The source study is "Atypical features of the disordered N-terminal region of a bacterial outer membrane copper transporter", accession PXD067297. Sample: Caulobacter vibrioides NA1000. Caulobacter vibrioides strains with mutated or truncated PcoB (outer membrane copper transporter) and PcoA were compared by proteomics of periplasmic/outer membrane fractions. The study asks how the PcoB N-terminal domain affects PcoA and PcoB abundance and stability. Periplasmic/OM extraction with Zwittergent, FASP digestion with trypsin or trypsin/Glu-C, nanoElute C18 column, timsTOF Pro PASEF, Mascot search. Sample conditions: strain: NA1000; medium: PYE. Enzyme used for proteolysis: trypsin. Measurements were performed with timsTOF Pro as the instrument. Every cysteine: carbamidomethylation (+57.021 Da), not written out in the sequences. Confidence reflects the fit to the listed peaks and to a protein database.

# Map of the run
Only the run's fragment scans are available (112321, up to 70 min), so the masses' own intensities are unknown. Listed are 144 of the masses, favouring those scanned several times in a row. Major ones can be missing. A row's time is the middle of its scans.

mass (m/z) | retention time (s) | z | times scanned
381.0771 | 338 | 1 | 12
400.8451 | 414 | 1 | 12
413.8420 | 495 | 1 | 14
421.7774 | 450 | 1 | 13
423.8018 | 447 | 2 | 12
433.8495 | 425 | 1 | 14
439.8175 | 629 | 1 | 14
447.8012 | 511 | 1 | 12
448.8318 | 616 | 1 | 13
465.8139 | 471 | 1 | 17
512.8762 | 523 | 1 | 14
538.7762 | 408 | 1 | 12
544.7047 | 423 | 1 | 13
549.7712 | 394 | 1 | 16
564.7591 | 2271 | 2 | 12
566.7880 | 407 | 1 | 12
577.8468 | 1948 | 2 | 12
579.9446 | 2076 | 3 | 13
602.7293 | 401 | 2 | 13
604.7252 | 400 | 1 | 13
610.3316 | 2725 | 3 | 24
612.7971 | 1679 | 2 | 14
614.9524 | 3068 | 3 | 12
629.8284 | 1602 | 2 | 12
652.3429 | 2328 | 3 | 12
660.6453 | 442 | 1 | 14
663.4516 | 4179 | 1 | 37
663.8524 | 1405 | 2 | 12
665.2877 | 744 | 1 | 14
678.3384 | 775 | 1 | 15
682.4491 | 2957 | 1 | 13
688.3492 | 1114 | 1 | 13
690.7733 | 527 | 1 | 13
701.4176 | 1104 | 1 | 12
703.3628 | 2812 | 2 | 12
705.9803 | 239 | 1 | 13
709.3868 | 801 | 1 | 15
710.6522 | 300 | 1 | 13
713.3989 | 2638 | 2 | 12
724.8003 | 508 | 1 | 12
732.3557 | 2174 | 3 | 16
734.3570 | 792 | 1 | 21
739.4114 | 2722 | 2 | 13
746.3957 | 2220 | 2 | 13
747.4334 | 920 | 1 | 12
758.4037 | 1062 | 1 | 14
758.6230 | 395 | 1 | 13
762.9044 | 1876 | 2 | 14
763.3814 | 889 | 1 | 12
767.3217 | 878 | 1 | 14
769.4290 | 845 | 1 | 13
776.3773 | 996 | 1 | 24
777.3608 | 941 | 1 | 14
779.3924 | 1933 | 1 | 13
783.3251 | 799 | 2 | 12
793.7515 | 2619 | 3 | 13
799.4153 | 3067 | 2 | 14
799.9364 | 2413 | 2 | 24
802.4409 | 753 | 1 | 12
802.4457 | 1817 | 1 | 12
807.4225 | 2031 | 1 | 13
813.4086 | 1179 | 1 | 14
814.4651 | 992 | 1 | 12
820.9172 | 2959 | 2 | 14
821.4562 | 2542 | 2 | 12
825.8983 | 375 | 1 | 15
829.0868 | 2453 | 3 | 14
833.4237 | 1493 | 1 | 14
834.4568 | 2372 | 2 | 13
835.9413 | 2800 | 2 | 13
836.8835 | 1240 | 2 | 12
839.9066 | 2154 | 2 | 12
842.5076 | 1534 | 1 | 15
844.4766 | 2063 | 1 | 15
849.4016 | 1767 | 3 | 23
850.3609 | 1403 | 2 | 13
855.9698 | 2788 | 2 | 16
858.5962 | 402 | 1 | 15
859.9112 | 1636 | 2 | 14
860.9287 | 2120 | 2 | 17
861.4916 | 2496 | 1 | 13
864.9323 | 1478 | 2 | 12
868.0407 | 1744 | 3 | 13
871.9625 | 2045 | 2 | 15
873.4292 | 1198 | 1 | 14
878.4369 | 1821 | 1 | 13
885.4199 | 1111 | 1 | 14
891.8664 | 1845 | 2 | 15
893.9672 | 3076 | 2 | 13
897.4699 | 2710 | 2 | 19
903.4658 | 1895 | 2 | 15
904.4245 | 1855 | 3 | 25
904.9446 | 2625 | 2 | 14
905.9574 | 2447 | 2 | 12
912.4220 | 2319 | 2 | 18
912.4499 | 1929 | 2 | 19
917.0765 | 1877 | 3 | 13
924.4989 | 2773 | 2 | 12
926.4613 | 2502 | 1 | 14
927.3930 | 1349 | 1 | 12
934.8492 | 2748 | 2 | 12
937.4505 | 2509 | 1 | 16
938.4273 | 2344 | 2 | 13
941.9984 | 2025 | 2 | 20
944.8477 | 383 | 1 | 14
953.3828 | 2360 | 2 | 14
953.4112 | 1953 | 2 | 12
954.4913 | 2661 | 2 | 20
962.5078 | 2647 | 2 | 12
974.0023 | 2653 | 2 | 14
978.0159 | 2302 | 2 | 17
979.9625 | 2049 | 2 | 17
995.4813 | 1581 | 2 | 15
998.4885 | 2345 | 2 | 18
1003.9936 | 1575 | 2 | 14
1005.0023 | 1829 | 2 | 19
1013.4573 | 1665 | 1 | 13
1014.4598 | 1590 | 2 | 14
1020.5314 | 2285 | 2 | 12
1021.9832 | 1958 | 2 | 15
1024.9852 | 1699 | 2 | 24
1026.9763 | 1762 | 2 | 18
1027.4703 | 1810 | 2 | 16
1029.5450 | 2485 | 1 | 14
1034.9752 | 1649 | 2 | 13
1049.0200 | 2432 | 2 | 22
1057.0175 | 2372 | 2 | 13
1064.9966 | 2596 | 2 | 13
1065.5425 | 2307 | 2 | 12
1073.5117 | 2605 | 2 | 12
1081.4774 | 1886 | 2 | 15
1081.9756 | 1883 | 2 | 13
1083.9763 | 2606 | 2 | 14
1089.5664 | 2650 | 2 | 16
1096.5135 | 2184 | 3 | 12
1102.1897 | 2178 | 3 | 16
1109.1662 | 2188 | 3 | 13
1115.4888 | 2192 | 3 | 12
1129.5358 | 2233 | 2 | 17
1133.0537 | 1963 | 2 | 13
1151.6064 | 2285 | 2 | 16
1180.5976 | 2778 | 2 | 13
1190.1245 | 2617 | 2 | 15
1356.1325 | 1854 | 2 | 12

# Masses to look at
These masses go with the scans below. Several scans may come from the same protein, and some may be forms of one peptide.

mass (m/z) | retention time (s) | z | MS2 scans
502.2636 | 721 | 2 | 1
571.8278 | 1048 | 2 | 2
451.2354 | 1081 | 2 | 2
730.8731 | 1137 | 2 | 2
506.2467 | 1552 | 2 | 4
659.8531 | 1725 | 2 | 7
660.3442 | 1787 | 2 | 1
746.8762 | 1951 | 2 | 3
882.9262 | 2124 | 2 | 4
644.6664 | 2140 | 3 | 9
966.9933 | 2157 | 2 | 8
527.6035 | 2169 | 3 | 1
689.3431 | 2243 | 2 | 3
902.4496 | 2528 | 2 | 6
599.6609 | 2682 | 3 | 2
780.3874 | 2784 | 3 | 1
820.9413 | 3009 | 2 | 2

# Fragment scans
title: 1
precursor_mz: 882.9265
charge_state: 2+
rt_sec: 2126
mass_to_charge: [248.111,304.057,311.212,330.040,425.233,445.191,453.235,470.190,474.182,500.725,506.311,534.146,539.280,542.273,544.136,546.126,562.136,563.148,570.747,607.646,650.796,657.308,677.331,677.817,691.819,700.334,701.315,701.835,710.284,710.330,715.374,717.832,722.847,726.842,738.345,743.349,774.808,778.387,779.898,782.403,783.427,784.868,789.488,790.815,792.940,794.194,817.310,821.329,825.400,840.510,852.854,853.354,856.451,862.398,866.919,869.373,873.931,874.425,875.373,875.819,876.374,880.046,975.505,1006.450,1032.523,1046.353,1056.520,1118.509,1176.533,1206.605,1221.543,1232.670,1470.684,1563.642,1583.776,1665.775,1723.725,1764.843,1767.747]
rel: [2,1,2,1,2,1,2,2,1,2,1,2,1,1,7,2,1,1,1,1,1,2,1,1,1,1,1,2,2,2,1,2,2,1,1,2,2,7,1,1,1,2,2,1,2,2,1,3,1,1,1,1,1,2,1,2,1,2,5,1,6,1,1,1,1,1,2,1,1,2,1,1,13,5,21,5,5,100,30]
Best hit: VPLDGGGYTIDHSSAIY (prob. 0.99)
Protein: SCO1/SenC family protein (CCNA_03618, A0A0H3CC20)
Identified fragments:
453.235: y4
677.331: y6
784.868: y15²⁺
1665.775: y16
425.233: b4
539.280: b6
700.334: b14²⁺
1470.684: b15
1583.776: b16
726.842: b15-H2O²⁺
873.931: precursor-H2O²⁺
874.425: precursor-NH3²⁺
1764.843: precursor

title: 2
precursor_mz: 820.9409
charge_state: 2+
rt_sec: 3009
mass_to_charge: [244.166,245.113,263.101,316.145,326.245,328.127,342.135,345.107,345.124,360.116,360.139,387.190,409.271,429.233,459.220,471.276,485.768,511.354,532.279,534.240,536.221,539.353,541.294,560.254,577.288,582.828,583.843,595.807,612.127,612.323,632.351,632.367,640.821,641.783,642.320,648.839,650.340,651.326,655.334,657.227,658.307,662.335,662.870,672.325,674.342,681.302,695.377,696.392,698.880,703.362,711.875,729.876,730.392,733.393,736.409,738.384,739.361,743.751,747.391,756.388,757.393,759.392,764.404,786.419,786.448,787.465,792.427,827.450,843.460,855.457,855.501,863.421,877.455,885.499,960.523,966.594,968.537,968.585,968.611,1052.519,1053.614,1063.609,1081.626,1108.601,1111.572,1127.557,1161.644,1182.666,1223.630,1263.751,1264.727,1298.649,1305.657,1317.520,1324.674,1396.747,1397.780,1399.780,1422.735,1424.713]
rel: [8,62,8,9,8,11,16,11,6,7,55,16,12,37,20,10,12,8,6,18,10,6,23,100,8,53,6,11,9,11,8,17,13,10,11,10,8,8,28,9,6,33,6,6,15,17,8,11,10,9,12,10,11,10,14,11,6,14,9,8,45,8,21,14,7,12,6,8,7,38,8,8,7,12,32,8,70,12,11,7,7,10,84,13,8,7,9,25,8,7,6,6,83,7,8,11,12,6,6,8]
Best hit: DADKLNVVLITVDPE (prob. 0.99)
Protein: SCO1/SenC family protein (CCNA_03618, A0A0H3CC20)
Identified fragments:
245.113: y2
360.139: y3
560.254: y5
786.419: y7
885.499: y8
756.388: b7
855.457: b8
968.537: b9
1081.626: b10
1182.666: b11
1396.747: b13
698.880: b13²⁺
342.135: y3-H2O
655.334: y6-H2O
738.384: b7-H2O
739.361: b7-NH3
1063.609: b10-H2O
582.828: b11-H2O²⁺
1263.751: b12-H2O
1264.727: b12-NH3
632.367: b12-H2O²⁺
326.245: int. VLI
429.233: int. ITVD

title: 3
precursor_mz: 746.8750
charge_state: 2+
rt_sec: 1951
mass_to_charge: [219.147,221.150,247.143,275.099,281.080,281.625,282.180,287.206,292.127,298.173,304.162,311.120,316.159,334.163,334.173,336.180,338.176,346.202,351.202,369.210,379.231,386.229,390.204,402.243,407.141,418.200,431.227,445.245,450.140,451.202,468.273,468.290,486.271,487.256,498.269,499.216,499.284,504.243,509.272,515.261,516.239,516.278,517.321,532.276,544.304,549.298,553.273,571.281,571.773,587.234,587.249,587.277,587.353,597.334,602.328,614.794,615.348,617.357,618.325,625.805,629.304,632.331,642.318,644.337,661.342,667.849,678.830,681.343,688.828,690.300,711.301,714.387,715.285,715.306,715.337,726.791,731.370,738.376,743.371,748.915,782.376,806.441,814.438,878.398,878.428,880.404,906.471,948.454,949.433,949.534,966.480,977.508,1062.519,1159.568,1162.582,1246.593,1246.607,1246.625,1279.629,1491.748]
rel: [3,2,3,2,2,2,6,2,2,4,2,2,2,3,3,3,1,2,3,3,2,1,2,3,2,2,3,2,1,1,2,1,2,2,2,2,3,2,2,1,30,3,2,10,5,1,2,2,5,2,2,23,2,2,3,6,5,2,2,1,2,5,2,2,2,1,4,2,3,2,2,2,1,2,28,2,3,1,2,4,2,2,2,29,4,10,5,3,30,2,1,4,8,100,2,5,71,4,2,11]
Best hit: FVSPIAYQAPQ[Deamidated]DR (prob. 0.90)
Protein: SCO1/SenC family protein (CCNA_03618, A0A0H3CC20)
Identified fragments:
516.239: y4
587.277: y5
715.337: y6
878.398: y7
949.433: y8
1062.519: y9
1159.568: y10
1246.607: y11
247.143: b2
334.173: b3
431.227: b4
544.304: b5
615.348: b6
906.471: b8
977.508: b9
499.216: y4-NH3
571.281: y10-H2O²⁺
571.773: y10-NH3²⁺
614.794: y11-H2O²⁺
597.334: b6-H2O
219.147: a2
587.353: a6
282.180: int. PIA
292.127: int. YQ
298.173: int. SPI
369.210: int. SPIA
445.245: int. PIAY
644.337: int. PIAYQA

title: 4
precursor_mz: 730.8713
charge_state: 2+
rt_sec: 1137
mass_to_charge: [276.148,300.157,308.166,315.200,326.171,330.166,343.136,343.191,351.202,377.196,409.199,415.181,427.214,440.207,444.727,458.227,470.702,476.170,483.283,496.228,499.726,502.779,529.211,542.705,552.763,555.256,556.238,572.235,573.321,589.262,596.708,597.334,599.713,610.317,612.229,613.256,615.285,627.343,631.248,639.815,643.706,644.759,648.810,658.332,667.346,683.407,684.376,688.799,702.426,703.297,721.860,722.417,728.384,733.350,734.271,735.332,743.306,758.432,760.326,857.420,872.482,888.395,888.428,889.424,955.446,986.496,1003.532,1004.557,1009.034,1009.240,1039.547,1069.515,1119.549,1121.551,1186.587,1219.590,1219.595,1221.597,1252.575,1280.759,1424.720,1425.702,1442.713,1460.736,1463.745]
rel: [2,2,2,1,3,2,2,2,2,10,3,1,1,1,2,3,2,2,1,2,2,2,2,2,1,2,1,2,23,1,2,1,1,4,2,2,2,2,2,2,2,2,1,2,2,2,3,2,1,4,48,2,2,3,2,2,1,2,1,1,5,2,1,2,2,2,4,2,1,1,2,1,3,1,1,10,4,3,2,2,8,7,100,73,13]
Best hit: QLTDMNGKPVTEK (prob. 0.99)
Protein: SCO1/SenC family protein (CCNA_03618, A0A0H3CC20)
Identified fragments:
377.196: y3
573.321: y5
758.432: y7
872.482: y8
1003.532: y9
1219.595: y11
343.191: b3
458.227: b4
589.262: b5
703.297: b6
760.326: b7
888.428: b8
683.407: y6-H2O
986.496: y9-NH3
658.332: y12-NH3²⁺
326.171: b3-NH3
440.207: b4-H2O
572.235: b5-NH3
743.306: b7-NH3
648.810: b12-H2O²⁺
315.200: a3
721.860: precursor-H2O²⁺
1460.736: precursor
330.166: int. LTD
427.214: int. PVTE

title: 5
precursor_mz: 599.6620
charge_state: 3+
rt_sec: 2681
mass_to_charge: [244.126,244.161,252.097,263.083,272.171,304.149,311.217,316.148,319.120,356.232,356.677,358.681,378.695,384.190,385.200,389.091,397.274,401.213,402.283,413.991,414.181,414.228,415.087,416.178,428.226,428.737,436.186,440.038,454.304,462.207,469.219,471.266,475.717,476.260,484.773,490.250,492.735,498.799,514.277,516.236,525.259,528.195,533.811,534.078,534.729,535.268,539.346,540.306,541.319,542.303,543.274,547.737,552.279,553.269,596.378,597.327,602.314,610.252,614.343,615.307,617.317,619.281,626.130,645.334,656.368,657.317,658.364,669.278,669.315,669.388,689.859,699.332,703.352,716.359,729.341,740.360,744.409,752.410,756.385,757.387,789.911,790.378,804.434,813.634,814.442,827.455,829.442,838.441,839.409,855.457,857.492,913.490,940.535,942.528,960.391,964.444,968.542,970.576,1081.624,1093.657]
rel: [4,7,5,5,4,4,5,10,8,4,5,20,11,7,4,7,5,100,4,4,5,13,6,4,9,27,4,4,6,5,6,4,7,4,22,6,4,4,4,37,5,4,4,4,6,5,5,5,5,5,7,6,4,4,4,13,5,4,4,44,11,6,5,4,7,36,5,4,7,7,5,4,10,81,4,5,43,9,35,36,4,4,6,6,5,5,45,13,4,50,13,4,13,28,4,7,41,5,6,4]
Compared with scan 2, the neutral mass is about 156.10 Da heavier. Recurring here: that scan's b7, b8, b9 and b10. Moved by the same mass: that scan's y2 to 401.213 (y3 here), y3 to 516.236 (y4 here), y5 to 716.359 (y6 here), y7 to 942.528 (y8 here).
Best hit: DADKLNVVLITVDPER (prob. 0.99)
Protein: SCO1/SenC family protein (CCNA_03618, A0A0H3CC20)
Identified fragments:
401.213: y3
516.236: y4
615.307: y5
716.359: y6
358.681: y6²⁺
829.442: y7
942.528: y8
543.274: b5
657.317: b6
756.385: b7
378.695: b7²⁺
855.457: b8
428.226: b8²⁺
968.542: b9
484.773: b9²⁺
1081.624: b10
541.319: b10²⁺
384.190: y3-NH3
699.332: y6-NH3
525.259: b5-H2O
838.441: b8-NH3
476.260: b9-NH3²⁺
827.455: a8
244.126: int. DK
316.148: int. TVD

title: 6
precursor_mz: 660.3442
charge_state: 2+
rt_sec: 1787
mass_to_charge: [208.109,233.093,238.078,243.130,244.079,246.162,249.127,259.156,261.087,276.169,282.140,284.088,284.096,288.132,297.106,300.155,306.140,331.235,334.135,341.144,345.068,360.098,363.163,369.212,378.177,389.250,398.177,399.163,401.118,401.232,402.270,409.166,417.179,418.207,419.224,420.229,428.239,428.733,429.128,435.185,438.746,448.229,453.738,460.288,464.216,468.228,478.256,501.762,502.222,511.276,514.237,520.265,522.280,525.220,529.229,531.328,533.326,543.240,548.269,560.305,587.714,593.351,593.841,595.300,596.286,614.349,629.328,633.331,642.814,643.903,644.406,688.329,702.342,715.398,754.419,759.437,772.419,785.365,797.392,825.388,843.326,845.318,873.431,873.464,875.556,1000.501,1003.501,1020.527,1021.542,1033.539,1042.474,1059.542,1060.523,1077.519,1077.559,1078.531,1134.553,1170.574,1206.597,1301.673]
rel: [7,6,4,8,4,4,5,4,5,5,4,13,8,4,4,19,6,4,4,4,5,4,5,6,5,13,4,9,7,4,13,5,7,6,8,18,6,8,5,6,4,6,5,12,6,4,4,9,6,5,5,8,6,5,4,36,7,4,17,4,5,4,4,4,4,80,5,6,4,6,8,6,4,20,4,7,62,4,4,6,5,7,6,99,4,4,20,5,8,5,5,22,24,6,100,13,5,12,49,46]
Best hit: IQ[Deamidated]GFTGTPDAIAK (prob. 0.99)
Protein: SCO1/SenC family protein (CCNA_03618, A0A0H3CC20)
Identified fragments:
331.235: y3
402.270: y4
614.349: y6
715.398: y7
772.419: y8
873.464: y9
1020.527: y10
1077.559: y11
1206.597: y12
243.130: b2
300.155: b3
548.269: b5
1003.501: y10-NH3
501.762: y10-H2O²⁺
1059.542: y11-H2O
1060.523: y11-NH3
282.140: b3-H2O
688.329: b7-H2O
363.163: int. GFTG
435.185: int. Q[Deamidated]GFT

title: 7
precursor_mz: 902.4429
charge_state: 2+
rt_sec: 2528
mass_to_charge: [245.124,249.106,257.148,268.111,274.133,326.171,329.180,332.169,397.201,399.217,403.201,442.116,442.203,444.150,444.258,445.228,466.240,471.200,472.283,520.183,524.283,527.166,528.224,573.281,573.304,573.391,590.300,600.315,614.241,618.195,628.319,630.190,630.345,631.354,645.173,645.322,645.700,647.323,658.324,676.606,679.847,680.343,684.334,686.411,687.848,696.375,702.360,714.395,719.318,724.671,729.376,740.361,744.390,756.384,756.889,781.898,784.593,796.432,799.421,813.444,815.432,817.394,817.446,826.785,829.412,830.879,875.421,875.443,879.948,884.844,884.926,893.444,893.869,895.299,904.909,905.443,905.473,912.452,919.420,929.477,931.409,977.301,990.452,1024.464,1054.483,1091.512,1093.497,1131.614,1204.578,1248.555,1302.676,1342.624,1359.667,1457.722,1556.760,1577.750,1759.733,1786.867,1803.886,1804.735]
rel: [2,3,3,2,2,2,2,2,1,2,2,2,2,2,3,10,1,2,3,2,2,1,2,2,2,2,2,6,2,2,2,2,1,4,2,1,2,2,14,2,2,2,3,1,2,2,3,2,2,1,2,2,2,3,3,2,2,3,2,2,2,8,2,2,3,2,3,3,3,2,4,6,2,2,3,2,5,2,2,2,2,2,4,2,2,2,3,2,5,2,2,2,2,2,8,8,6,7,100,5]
Best hit: IGGPFQLTDMNGKPVTE (prob. 0.99)
Protein: SCO1/SenC family protein (CCNA_03618, A0A0H3CC20)
Identified fragments:
249.106: y2
445.228: y4
630.345: y6
744.390: y7
875.421: y8
990.452: y9
1091.512: y10
1204.578: y11
740.361: y13²⁺
817.394: y15²⁺
600.315: b6
929.477: b9
1359.667: b13
680.343: b13²⁺
658.324: y12-NH3²⁺
696.375: b7-NH3
796.432: b8-H2O
912.452: b9-NH3
1342.624: b13-NH3
893.444: precursor-H2O²⁺
1803.886: precursor

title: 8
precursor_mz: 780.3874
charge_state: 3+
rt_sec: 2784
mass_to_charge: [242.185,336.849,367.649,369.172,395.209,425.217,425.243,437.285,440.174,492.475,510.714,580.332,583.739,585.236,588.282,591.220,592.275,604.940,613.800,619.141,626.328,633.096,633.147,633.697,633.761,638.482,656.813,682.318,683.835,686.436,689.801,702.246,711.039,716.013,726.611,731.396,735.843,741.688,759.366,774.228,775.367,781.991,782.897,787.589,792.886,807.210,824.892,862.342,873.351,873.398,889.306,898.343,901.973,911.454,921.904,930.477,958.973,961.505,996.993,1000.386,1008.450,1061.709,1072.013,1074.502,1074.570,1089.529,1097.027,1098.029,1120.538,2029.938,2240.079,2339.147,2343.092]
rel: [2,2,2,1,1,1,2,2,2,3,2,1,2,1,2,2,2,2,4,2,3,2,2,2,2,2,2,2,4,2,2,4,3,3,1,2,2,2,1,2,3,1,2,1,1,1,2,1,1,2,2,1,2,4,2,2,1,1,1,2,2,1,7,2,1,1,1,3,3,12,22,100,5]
Compared with scan 1, the neutral mass is about 574.30 Da heavier. Recurring here: scan 1's b4. Moved by the same mass, divided by the ion's charge: that scan's y15²⁺ to 1072.013 (y20²⁺ here), y16 to 2240.079 (y21 here).
Best hit: VPLDGGGYTIDHSSAIYLFDAK (prob. 0.99)
Protein: SCO1/SenC family protein (CCNA_03618, A0A0H3CC20)
Identified fragments:
626.328: y11²⁺
683.835: y12²⁺
2029.938: y19
1072.013: y20²⁺
2240.079: y21
1120.538: y21²⁺
425.243: b4
759.366: b8
656.813: b13²⁺
735.843: b15²⁺
930.477: b18²⁺
1097.027: b21²⁺
2339.147: precursor

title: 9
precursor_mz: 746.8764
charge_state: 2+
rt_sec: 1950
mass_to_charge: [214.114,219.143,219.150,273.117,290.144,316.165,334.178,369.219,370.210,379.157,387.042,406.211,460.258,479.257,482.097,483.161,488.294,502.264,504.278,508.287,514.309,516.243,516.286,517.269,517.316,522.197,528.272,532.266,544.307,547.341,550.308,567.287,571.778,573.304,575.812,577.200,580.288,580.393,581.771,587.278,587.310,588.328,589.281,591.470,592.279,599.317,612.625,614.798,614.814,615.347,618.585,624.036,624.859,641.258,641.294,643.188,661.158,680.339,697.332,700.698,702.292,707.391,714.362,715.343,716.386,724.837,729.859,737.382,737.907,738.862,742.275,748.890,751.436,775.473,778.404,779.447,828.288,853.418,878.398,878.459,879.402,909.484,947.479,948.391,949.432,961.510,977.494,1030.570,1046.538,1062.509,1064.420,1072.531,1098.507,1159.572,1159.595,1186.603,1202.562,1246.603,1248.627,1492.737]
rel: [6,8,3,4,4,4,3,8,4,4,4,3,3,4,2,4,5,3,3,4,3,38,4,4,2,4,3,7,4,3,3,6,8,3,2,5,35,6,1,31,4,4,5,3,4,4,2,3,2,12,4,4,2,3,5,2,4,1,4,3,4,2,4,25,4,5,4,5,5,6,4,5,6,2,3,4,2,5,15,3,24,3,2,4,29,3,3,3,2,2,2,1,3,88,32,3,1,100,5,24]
The same precursor as scan 3 and at about the same time. The peaks in common include that scan's y4, y5, y6, y7, y8, y9, y10 and y11.
Best hit: FVSPIAYQAPQ[Deamidated]DR (prob. 0.98)
Protein: SCO1/SenC family protein (CCNA_03618, A0A0H3CC20)
Identified fragments:
290.144: y2
516.243: y4
587.278: y5
715.343: y6
878.398: y7
949.432: y8
1062.509: y9
1159.572: y10
580.288: y10²⁺
1246.603: y11
334.178: b3
544.307: b5
615.347: b6
778.404: b7
977.494: b9
273.117: y2-NH3
697.332: y6-H2O
571.778: y10-NH3²⁺
614.798: y11-H2O²⁺
316.165: b3-H2O
219.150: a2
1492.737: precursor
573.304: int. PIAYQ

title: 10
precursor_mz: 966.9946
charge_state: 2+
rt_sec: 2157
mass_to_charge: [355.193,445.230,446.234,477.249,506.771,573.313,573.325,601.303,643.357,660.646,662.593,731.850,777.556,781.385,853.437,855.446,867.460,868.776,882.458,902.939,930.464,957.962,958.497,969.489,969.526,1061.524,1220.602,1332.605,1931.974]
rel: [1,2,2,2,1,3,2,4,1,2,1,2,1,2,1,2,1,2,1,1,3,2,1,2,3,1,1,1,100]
Best hit: IGGPFQ[Deamidated]LTDMNGKPVTEK (prob. 0.50)
Protein: SCO1/SenC family protein (CCNA_03618, A0A0H3CC20), if the peptide is right
Identified fragments:
573.325: y5
853.437: y15²⁺
601.303: b6
930.464: b9
855.446: y8-NH3

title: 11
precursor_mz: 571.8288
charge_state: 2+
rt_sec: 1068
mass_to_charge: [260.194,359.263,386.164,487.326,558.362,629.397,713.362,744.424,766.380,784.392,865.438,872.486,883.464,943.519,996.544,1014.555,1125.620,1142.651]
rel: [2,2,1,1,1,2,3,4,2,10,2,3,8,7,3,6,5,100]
Best hit: KAAQDAAGAVIK (prob. 0.99)
Protein: SCO1/SenC family protein (CCNA_03618, A0A0H3CC20)
Identified fragments:
260.194: y2
359.263: y3
487.326: y5
558.362: y6
629.397: y7
744.424: y8
872.486: y9
943.519: y10
1014.555: y11
713.362: b8
784.392: b9
883.464: b10
996.544: b11
766.380: b9-H2O
865.438: b10-H2O
1142.651: precursor
386.164: int. AAQD

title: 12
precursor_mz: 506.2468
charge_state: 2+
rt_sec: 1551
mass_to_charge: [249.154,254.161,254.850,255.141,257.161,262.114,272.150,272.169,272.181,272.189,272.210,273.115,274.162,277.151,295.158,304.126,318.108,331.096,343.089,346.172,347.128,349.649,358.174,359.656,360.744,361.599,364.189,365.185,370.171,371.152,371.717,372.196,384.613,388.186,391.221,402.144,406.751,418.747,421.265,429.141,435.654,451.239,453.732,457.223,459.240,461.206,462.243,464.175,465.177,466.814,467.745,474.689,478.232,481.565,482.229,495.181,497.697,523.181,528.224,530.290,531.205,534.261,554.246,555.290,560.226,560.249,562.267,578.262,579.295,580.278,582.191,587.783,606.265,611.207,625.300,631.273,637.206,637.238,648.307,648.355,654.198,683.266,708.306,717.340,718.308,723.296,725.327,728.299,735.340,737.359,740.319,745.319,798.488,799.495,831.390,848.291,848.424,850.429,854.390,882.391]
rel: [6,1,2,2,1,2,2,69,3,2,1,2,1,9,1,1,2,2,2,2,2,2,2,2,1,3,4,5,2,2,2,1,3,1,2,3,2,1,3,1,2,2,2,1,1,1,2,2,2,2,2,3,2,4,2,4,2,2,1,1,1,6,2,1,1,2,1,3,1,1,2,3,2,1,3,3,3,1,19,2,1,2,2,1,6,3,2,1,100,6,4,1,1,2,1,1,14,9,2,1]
Best hit: YLSNFDPR (prob. 0.99)
Protein: SCO1/SenC family protein (CCNA_03618, A0A0H3CC20)
Identified fragments:
272.169: y2
534.261: y4
648.307: y5
735.340: y6
848.424: y7
277.151: b2
364.189: b3
478.232: b4
625.300: b5
740.319: b6
254.161: y2-H2O
255.141: y2-NH3
370.171: y3-NH3
631.273: y5-NH3
717.340: y6-H2O
718.308: y6-NH3
359.656: y6-NH3²⁺
831.390: y7-NH3
346.172: b3-H2O
461.206: b4-NH3
723.296: b6-NH3
464.175: int. SNFD

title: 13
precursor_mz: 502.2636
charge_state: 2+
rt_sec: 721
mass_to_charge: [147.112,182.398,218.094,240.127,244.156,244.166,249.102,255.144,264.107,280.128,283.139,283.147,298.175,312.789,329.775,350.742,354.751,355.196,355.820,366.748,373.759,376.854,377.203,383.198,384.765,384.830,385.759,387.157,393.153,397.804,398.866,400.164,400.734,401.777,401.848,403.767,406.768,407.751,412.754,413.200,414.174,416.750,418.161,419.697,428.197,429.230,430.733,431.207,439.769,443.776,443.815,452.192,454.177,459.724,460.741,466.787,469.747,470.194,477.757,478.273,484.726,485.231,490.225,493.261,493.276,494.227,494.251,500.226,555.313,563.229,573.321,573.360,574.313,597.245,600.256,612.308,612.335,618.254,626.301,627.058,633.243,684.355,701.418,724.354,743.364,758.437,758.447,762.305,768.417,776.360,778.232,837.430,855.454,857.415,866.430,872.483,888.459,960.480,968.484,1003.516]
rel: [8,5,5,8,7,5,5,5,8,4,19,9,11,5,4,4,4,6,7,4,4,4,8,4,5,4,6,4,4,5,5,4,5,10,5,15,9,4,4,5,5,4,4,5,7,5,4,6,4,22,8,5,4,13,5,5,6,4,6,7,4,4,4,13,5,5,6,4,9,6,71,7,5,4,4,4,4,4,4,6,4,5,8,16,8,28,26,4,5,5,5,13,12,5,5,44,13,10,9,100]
Relative to scan 4, the neutral mass is about 457.22 Da lighter. Recurring here: that scan's y3, y5, y7 and y8. Shifted by that mass: that scan's b8 to 431.207 (b4 here).
Best hit: MNGKPVTEK (prob. 0.99)
Protein: SCO1/SenC family protein (CCNA_03618, A0A0H3CC20)
Identified fragments:
147.112: y1
377.203: y3
573.321: y5
701.418: y6
758.437: y7
872.483: y8
431.207: b4
857.415: b8
555.313: y5-H2O
855.454: y8-NH3
413.200: b4-H2O
414.174: b4-NH3
218.094: a2
493.261: precursor-H2O²⁺
1003.516: precursor
298.175: int. PVT

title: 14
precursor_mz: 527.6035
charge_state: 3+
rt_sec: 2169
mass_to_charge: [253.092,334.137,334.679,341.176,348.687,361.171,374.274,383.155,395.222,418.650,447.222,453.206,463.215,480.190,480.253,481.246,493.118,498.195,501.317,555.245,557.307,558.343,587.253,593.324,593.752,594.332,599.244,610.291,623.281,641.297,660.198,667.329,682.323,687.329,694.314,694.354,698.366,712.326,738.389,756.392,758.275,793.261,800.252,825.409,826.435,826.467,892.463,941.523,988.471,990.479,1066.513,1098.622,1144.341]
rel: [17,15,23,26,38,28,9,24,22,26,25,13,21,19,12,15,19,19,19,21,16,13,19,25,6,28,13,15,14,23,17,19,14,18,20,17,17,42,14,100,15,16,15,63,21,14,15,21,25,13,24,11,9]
Best hit: TIDHSSAIYLFDAK (prob. 0.90)
Protein: SCO1/SenC family protein (CCNA_03618, A0A0H3CC20)
Identified fragments:
480.253: y4
593.324: y5
756.392: y6
641.297: b6
712.326: b7
825.409: b8
988.471: b9
682.323: b12²⁺
463.215: y4-NH3
738.389: y6-H2O
623.281: b6-H2O
694.314: b7-H2O
334.137: int. FDA
447.222: int. LFDA
453.206: int. IDHS

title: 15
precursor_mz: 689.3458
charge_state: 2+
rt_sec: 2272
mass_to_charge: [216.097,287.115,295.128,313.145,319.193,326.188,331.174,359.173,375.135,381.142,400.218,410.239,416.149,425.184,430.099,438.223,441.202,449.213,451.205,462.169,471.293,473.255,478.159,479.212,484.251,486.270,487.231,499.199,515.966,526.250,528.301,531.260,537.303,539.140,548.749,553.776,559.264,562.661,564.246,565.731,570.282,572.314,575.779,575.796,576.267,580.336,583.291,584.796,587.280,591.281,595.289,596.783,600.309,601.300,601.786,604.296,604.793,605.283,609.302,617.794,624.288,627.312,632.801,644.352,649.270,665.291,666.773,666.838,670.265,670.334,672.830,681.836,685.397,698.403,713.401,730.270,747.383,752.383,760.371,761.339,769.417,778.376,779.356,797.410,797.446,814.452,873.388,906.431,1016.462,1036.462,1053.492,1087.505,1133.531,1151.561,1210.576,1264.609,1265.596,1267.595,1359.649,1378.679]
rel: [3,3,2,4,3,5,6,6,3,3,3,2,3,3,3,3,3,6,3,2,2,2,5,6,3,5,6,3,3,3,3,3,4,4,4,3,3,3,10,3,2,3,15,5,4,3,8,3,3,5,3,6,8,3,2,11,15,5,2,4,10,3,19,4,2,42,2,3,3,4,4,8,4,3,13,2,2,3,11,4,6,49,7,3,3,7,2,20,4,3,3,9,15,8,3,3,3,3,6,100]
Relative to scan 7, the neutral mass is about 426.19 Da lighter. Recurring here: scan 7's b6. Moved by the same mass, divided by the ion's charge: that scan's y9 to 564.246 (y5 here), y11 to 778.376 (y7 here), y15²⁺ to 604.296 (y11²⁺ here).
Best hit: IGGPFQLTDMNGK (prob. 0.99)
Protein: SCO1/SenC family protein (CCNA_03618, A0A0H3CC20)
Identified fragments:
449.213: y4
564.246: y5
665.291: y6
778.376: y7
906.431: y8
1053.492: y9
575.779: y10²⁺
604.296: y11²⁺
1264.609: y12
632.801: y12²⁺
600.309: b6
713.401: b7
814.452: b8
760.371: y7-H2O
761.339: y7-NH3
1036.462: y9-NH3
1133.531: y10-NH3
595.289: y11-H2O²⁺
624.288: y12-NH3²⁺
583.291: b6-NH3
797.410: b8-NH3
572.314: a6
685.397: a7
359.173: int. GGPF
486.270: int. PFQL
604.793: y11²⁺+i

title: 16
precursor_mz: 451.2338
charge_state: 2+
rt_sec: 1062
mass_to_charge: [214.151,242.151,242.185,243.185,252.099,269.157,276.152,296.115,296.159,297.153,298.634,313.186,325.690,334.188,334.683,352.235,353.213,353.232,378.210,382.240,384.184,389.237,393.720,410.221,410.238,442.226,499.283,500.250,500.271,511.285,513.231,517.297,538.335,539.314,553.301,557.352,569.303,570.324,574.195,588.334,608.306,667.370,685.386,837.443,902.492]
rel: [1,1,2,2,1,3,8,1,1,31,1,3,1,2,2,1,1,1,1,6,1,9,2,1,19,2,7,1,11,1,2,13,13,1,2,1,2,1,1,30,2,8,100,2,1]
Best hit: DTPAQLKE (prob. 0.99)
Protein: SCO1/SenC family protein (CCNA_03618, A0A0H3CC20)
Identified fragments:
276.152: y2
389.237: y3
517.297: y4
588.334: y5
685.386: y6
393.720: y7²⁺
513.231: b5
499.283: y4-H2O
500.271: y4-NH3
570.324: y5-H2O
667.370: y6-H2O
334.188: y6-H2O²⁺
334.683: y6-NH3²⁺
608.306: b6-H2O
442.226: precursor-H2O²⁺
242.151: int. QL
242.185: int. LK
297.153: int. PAQ
313.186: int. AQL
410.238: int. PAQL
538.335: int. PAQLK

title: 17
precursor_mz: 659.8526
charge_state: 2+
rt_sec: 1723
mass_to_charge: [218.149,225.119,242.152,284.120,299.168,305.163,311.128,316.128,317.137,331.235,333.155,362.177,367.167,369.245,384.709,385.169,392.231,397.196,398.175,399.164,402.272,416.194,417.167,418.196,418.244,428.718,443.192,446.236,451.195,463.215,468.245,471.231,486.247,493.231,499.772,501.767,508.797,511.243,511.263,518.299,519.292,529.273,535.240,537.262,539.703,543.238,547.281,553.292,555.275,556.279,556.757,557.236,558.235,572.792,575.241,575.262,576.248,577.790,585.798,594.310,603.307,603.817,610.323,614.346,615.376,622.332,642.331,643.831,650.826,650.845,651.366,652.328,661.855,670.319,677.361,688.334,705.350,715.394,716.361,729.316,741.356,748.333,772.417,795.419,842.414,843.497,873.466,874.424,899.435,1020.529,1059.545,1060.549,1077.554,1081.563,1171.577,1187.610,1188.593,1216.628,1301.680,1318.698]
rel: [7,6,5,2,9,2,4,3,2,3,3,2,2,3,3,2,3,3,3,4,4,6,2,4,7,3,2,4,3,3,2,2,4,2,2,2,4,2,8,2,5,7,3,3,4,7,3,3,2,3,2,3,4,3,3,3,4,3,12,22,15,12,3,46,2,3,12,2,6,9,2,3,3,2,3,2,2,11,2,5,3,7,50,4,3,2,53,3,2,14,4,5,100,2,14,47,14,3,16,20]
Against scan 6, this peptide measures about 0.98 Da lighter. The peaks in common include that scan's y3, y4, y6, y7, y8, y9, y10 and y11. Shifted by that mass: that scan's b2 to 242.152, b3 to 299.168, b5 to 547.281.
Best hit: IQGFTGTPDAIAK (prob. 0.99)
Protein: SCO1/SenC family protein (CCNA_03618, A0A0H3CC20)
Identified fragments:
218.149: y2
331.235: y3
402.272: y4
614.346: y6
715.394: y7
772.417: y8
873.466: y9
1020.529: y10
1077.554: y11
603.307: y12²⁺
242.152: b2
299.168: b3
446.236: b4
547.281: b5
705.350: b7
428.718: y9-NH3²⁺
501.767: y10-H2O²⁺
1059.545: y11-H2O
1187.610: y12-H2O
1188.593: y12-NH3
594.310: y12-H2O²⁺
225.119: b2-NH3
529.273: b5-H2O
688.334: b7-NH3
899.435: b9-H2O
418.244: a4
519.292: a5
677.361: a7
650.845: precursor-H2O²⁺
1318.698: precursor
284.120: int. PDA
333.155: int. QGF
385.169: int. TPDA
468.245: int. PDAIA
1060.549: y11-H2O+i

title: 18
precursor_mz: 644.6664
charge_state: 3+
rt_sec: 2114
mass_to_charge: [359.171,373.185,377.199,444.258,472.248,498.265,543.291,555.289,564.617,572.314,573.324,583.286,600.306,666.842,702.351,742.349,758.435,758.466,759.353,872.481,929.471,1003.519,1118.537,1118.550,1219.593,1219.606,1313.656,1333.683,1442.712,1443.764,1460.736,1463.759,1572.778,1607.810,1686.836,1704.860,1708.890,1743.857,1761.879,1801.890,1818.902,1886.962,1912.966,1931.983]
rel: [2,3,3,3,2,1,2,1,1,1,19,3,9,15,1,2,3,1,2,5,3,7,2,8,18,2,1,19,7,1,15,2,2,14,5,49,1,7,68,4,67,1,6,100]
Relative to scan 7, the neutral mass is about 128.11 Da heavier. Shared peaks include that scan's b6 and b9. Shifted by that mass: that scan's y4 to 573.324 (y5 here), y6 to 758.435 (y7 here), y7 to 872.481 (y8 here), y8 to 1003.519 (y9 here), y9 to 1118.550 (y10 here).
Best hit: IGGPFQLTDMNGKPVTEK (prob. 0.99)
Protein: SCO1/SenC family protein (CCNA_03618, A0A0H3CC20)
Identified fragments:
377.199: y3
573.324: y5
758.435: y7
872.481: y8
1003.519: y9
1118.550: y10
1219.593: y11
666.842: y12²⁺
1460.736: y13
1607.810: y14
1704.860: y15
1761.879: y16
1818.902: y17
472.248: b5
600.306: b6
929.471: b9
1442.712: y13-H2O
1686.836: y15-H2O
1743.857: y16-H2O
1801.890: y17-NH3
583.286: b6-NH3
444.258: a5
572.314: a6
1931.983: precursor
359.171: int. GGPF
373.185: int. PFQ

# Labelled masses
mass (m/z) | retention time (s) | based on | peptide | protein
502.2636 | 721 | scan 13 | MNGKPVTEK | SCO1/SenC family protein (A0A0H3CC20)
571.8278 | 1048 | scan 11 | KAAQDAAGAVIK | SCO1/SenC family protein (A0A0H3CC20)
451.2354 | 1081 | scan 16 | DTPAQLKE | SCO1/SenC family protein (A0A0H3CC20)
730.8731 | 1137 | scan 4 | QLTDMNGKPVTEK | SCO1/SenC family protein (A0A0H3CC20)
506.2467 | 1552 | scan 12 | YLSNFDPR | SCO1/SenC family protein (A0A0H3CC20)
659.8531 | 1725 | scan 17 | IQGFTGTPDAIAK | SCO1/SenC family protein (A0A0H3CC20)
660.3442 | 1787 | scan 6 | IQ[Deamidated]GFTGTPDAIAK | SCO1/SenC family protein (A0A0H3CC20)
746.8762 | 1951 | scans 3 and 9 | FVSPIAYQAPQ[Deamidated]DR | SCO1/SenC family protein (A0A0H3CC20)
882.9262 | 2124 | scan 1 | VPLDGGGYTIDHSSAIY | SCO1/SenC family protein (A0A0H3CC20)
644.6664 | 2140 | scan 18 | IGGPFQLTDMNGKPVTEK | SCO1/SenC family protein (A0A0H3CC20)
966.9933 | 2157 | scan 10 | IGGPFQ[Deamidated]LTDMNGKPVTEK (uncertain) | SCO1/SenC family protein (A0A0H3CC20), if the peptide is right
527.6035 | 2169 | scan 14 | TIDHSSAIYLFDAK | SCO1/SenC family protein (A0A0H3CC20)
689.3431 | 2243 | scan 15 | IGGPFQLTDMNGK | SCO1/SenC family protein (A0A0H3CC20)
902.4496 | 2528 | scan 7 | IGGPFQLTDMNGKPVTE | SCO1/SenC family protein (A0A0H3CC20)
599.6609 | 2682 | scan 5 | DADKLNVVLITVDPER | SCO1/SenC family protein (A0A0H3CC20)
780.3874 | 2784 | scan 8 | VPLDGGGYTIDHSSAIYLFDAK | SCO1/SenC family protein (A0A0H3CC20)
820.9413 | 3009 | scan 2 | DADKLNVVLITVDPE | SCO1/SenC family protein (A0A0H3CC20)

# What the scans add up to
- Scans 1, 2, 3, 4, 5, 6, 7, 8, 9, 11, 12, 13, 14, 15, 16, 17 and 18: 15 peptides of SCO1/SenC family protein (CCNA_03618, A0A0H3CC20). These scans cover residues 22-51, 88-132, 144-165 and 168-180 of its 190 residues. Scan 10 may belong here too.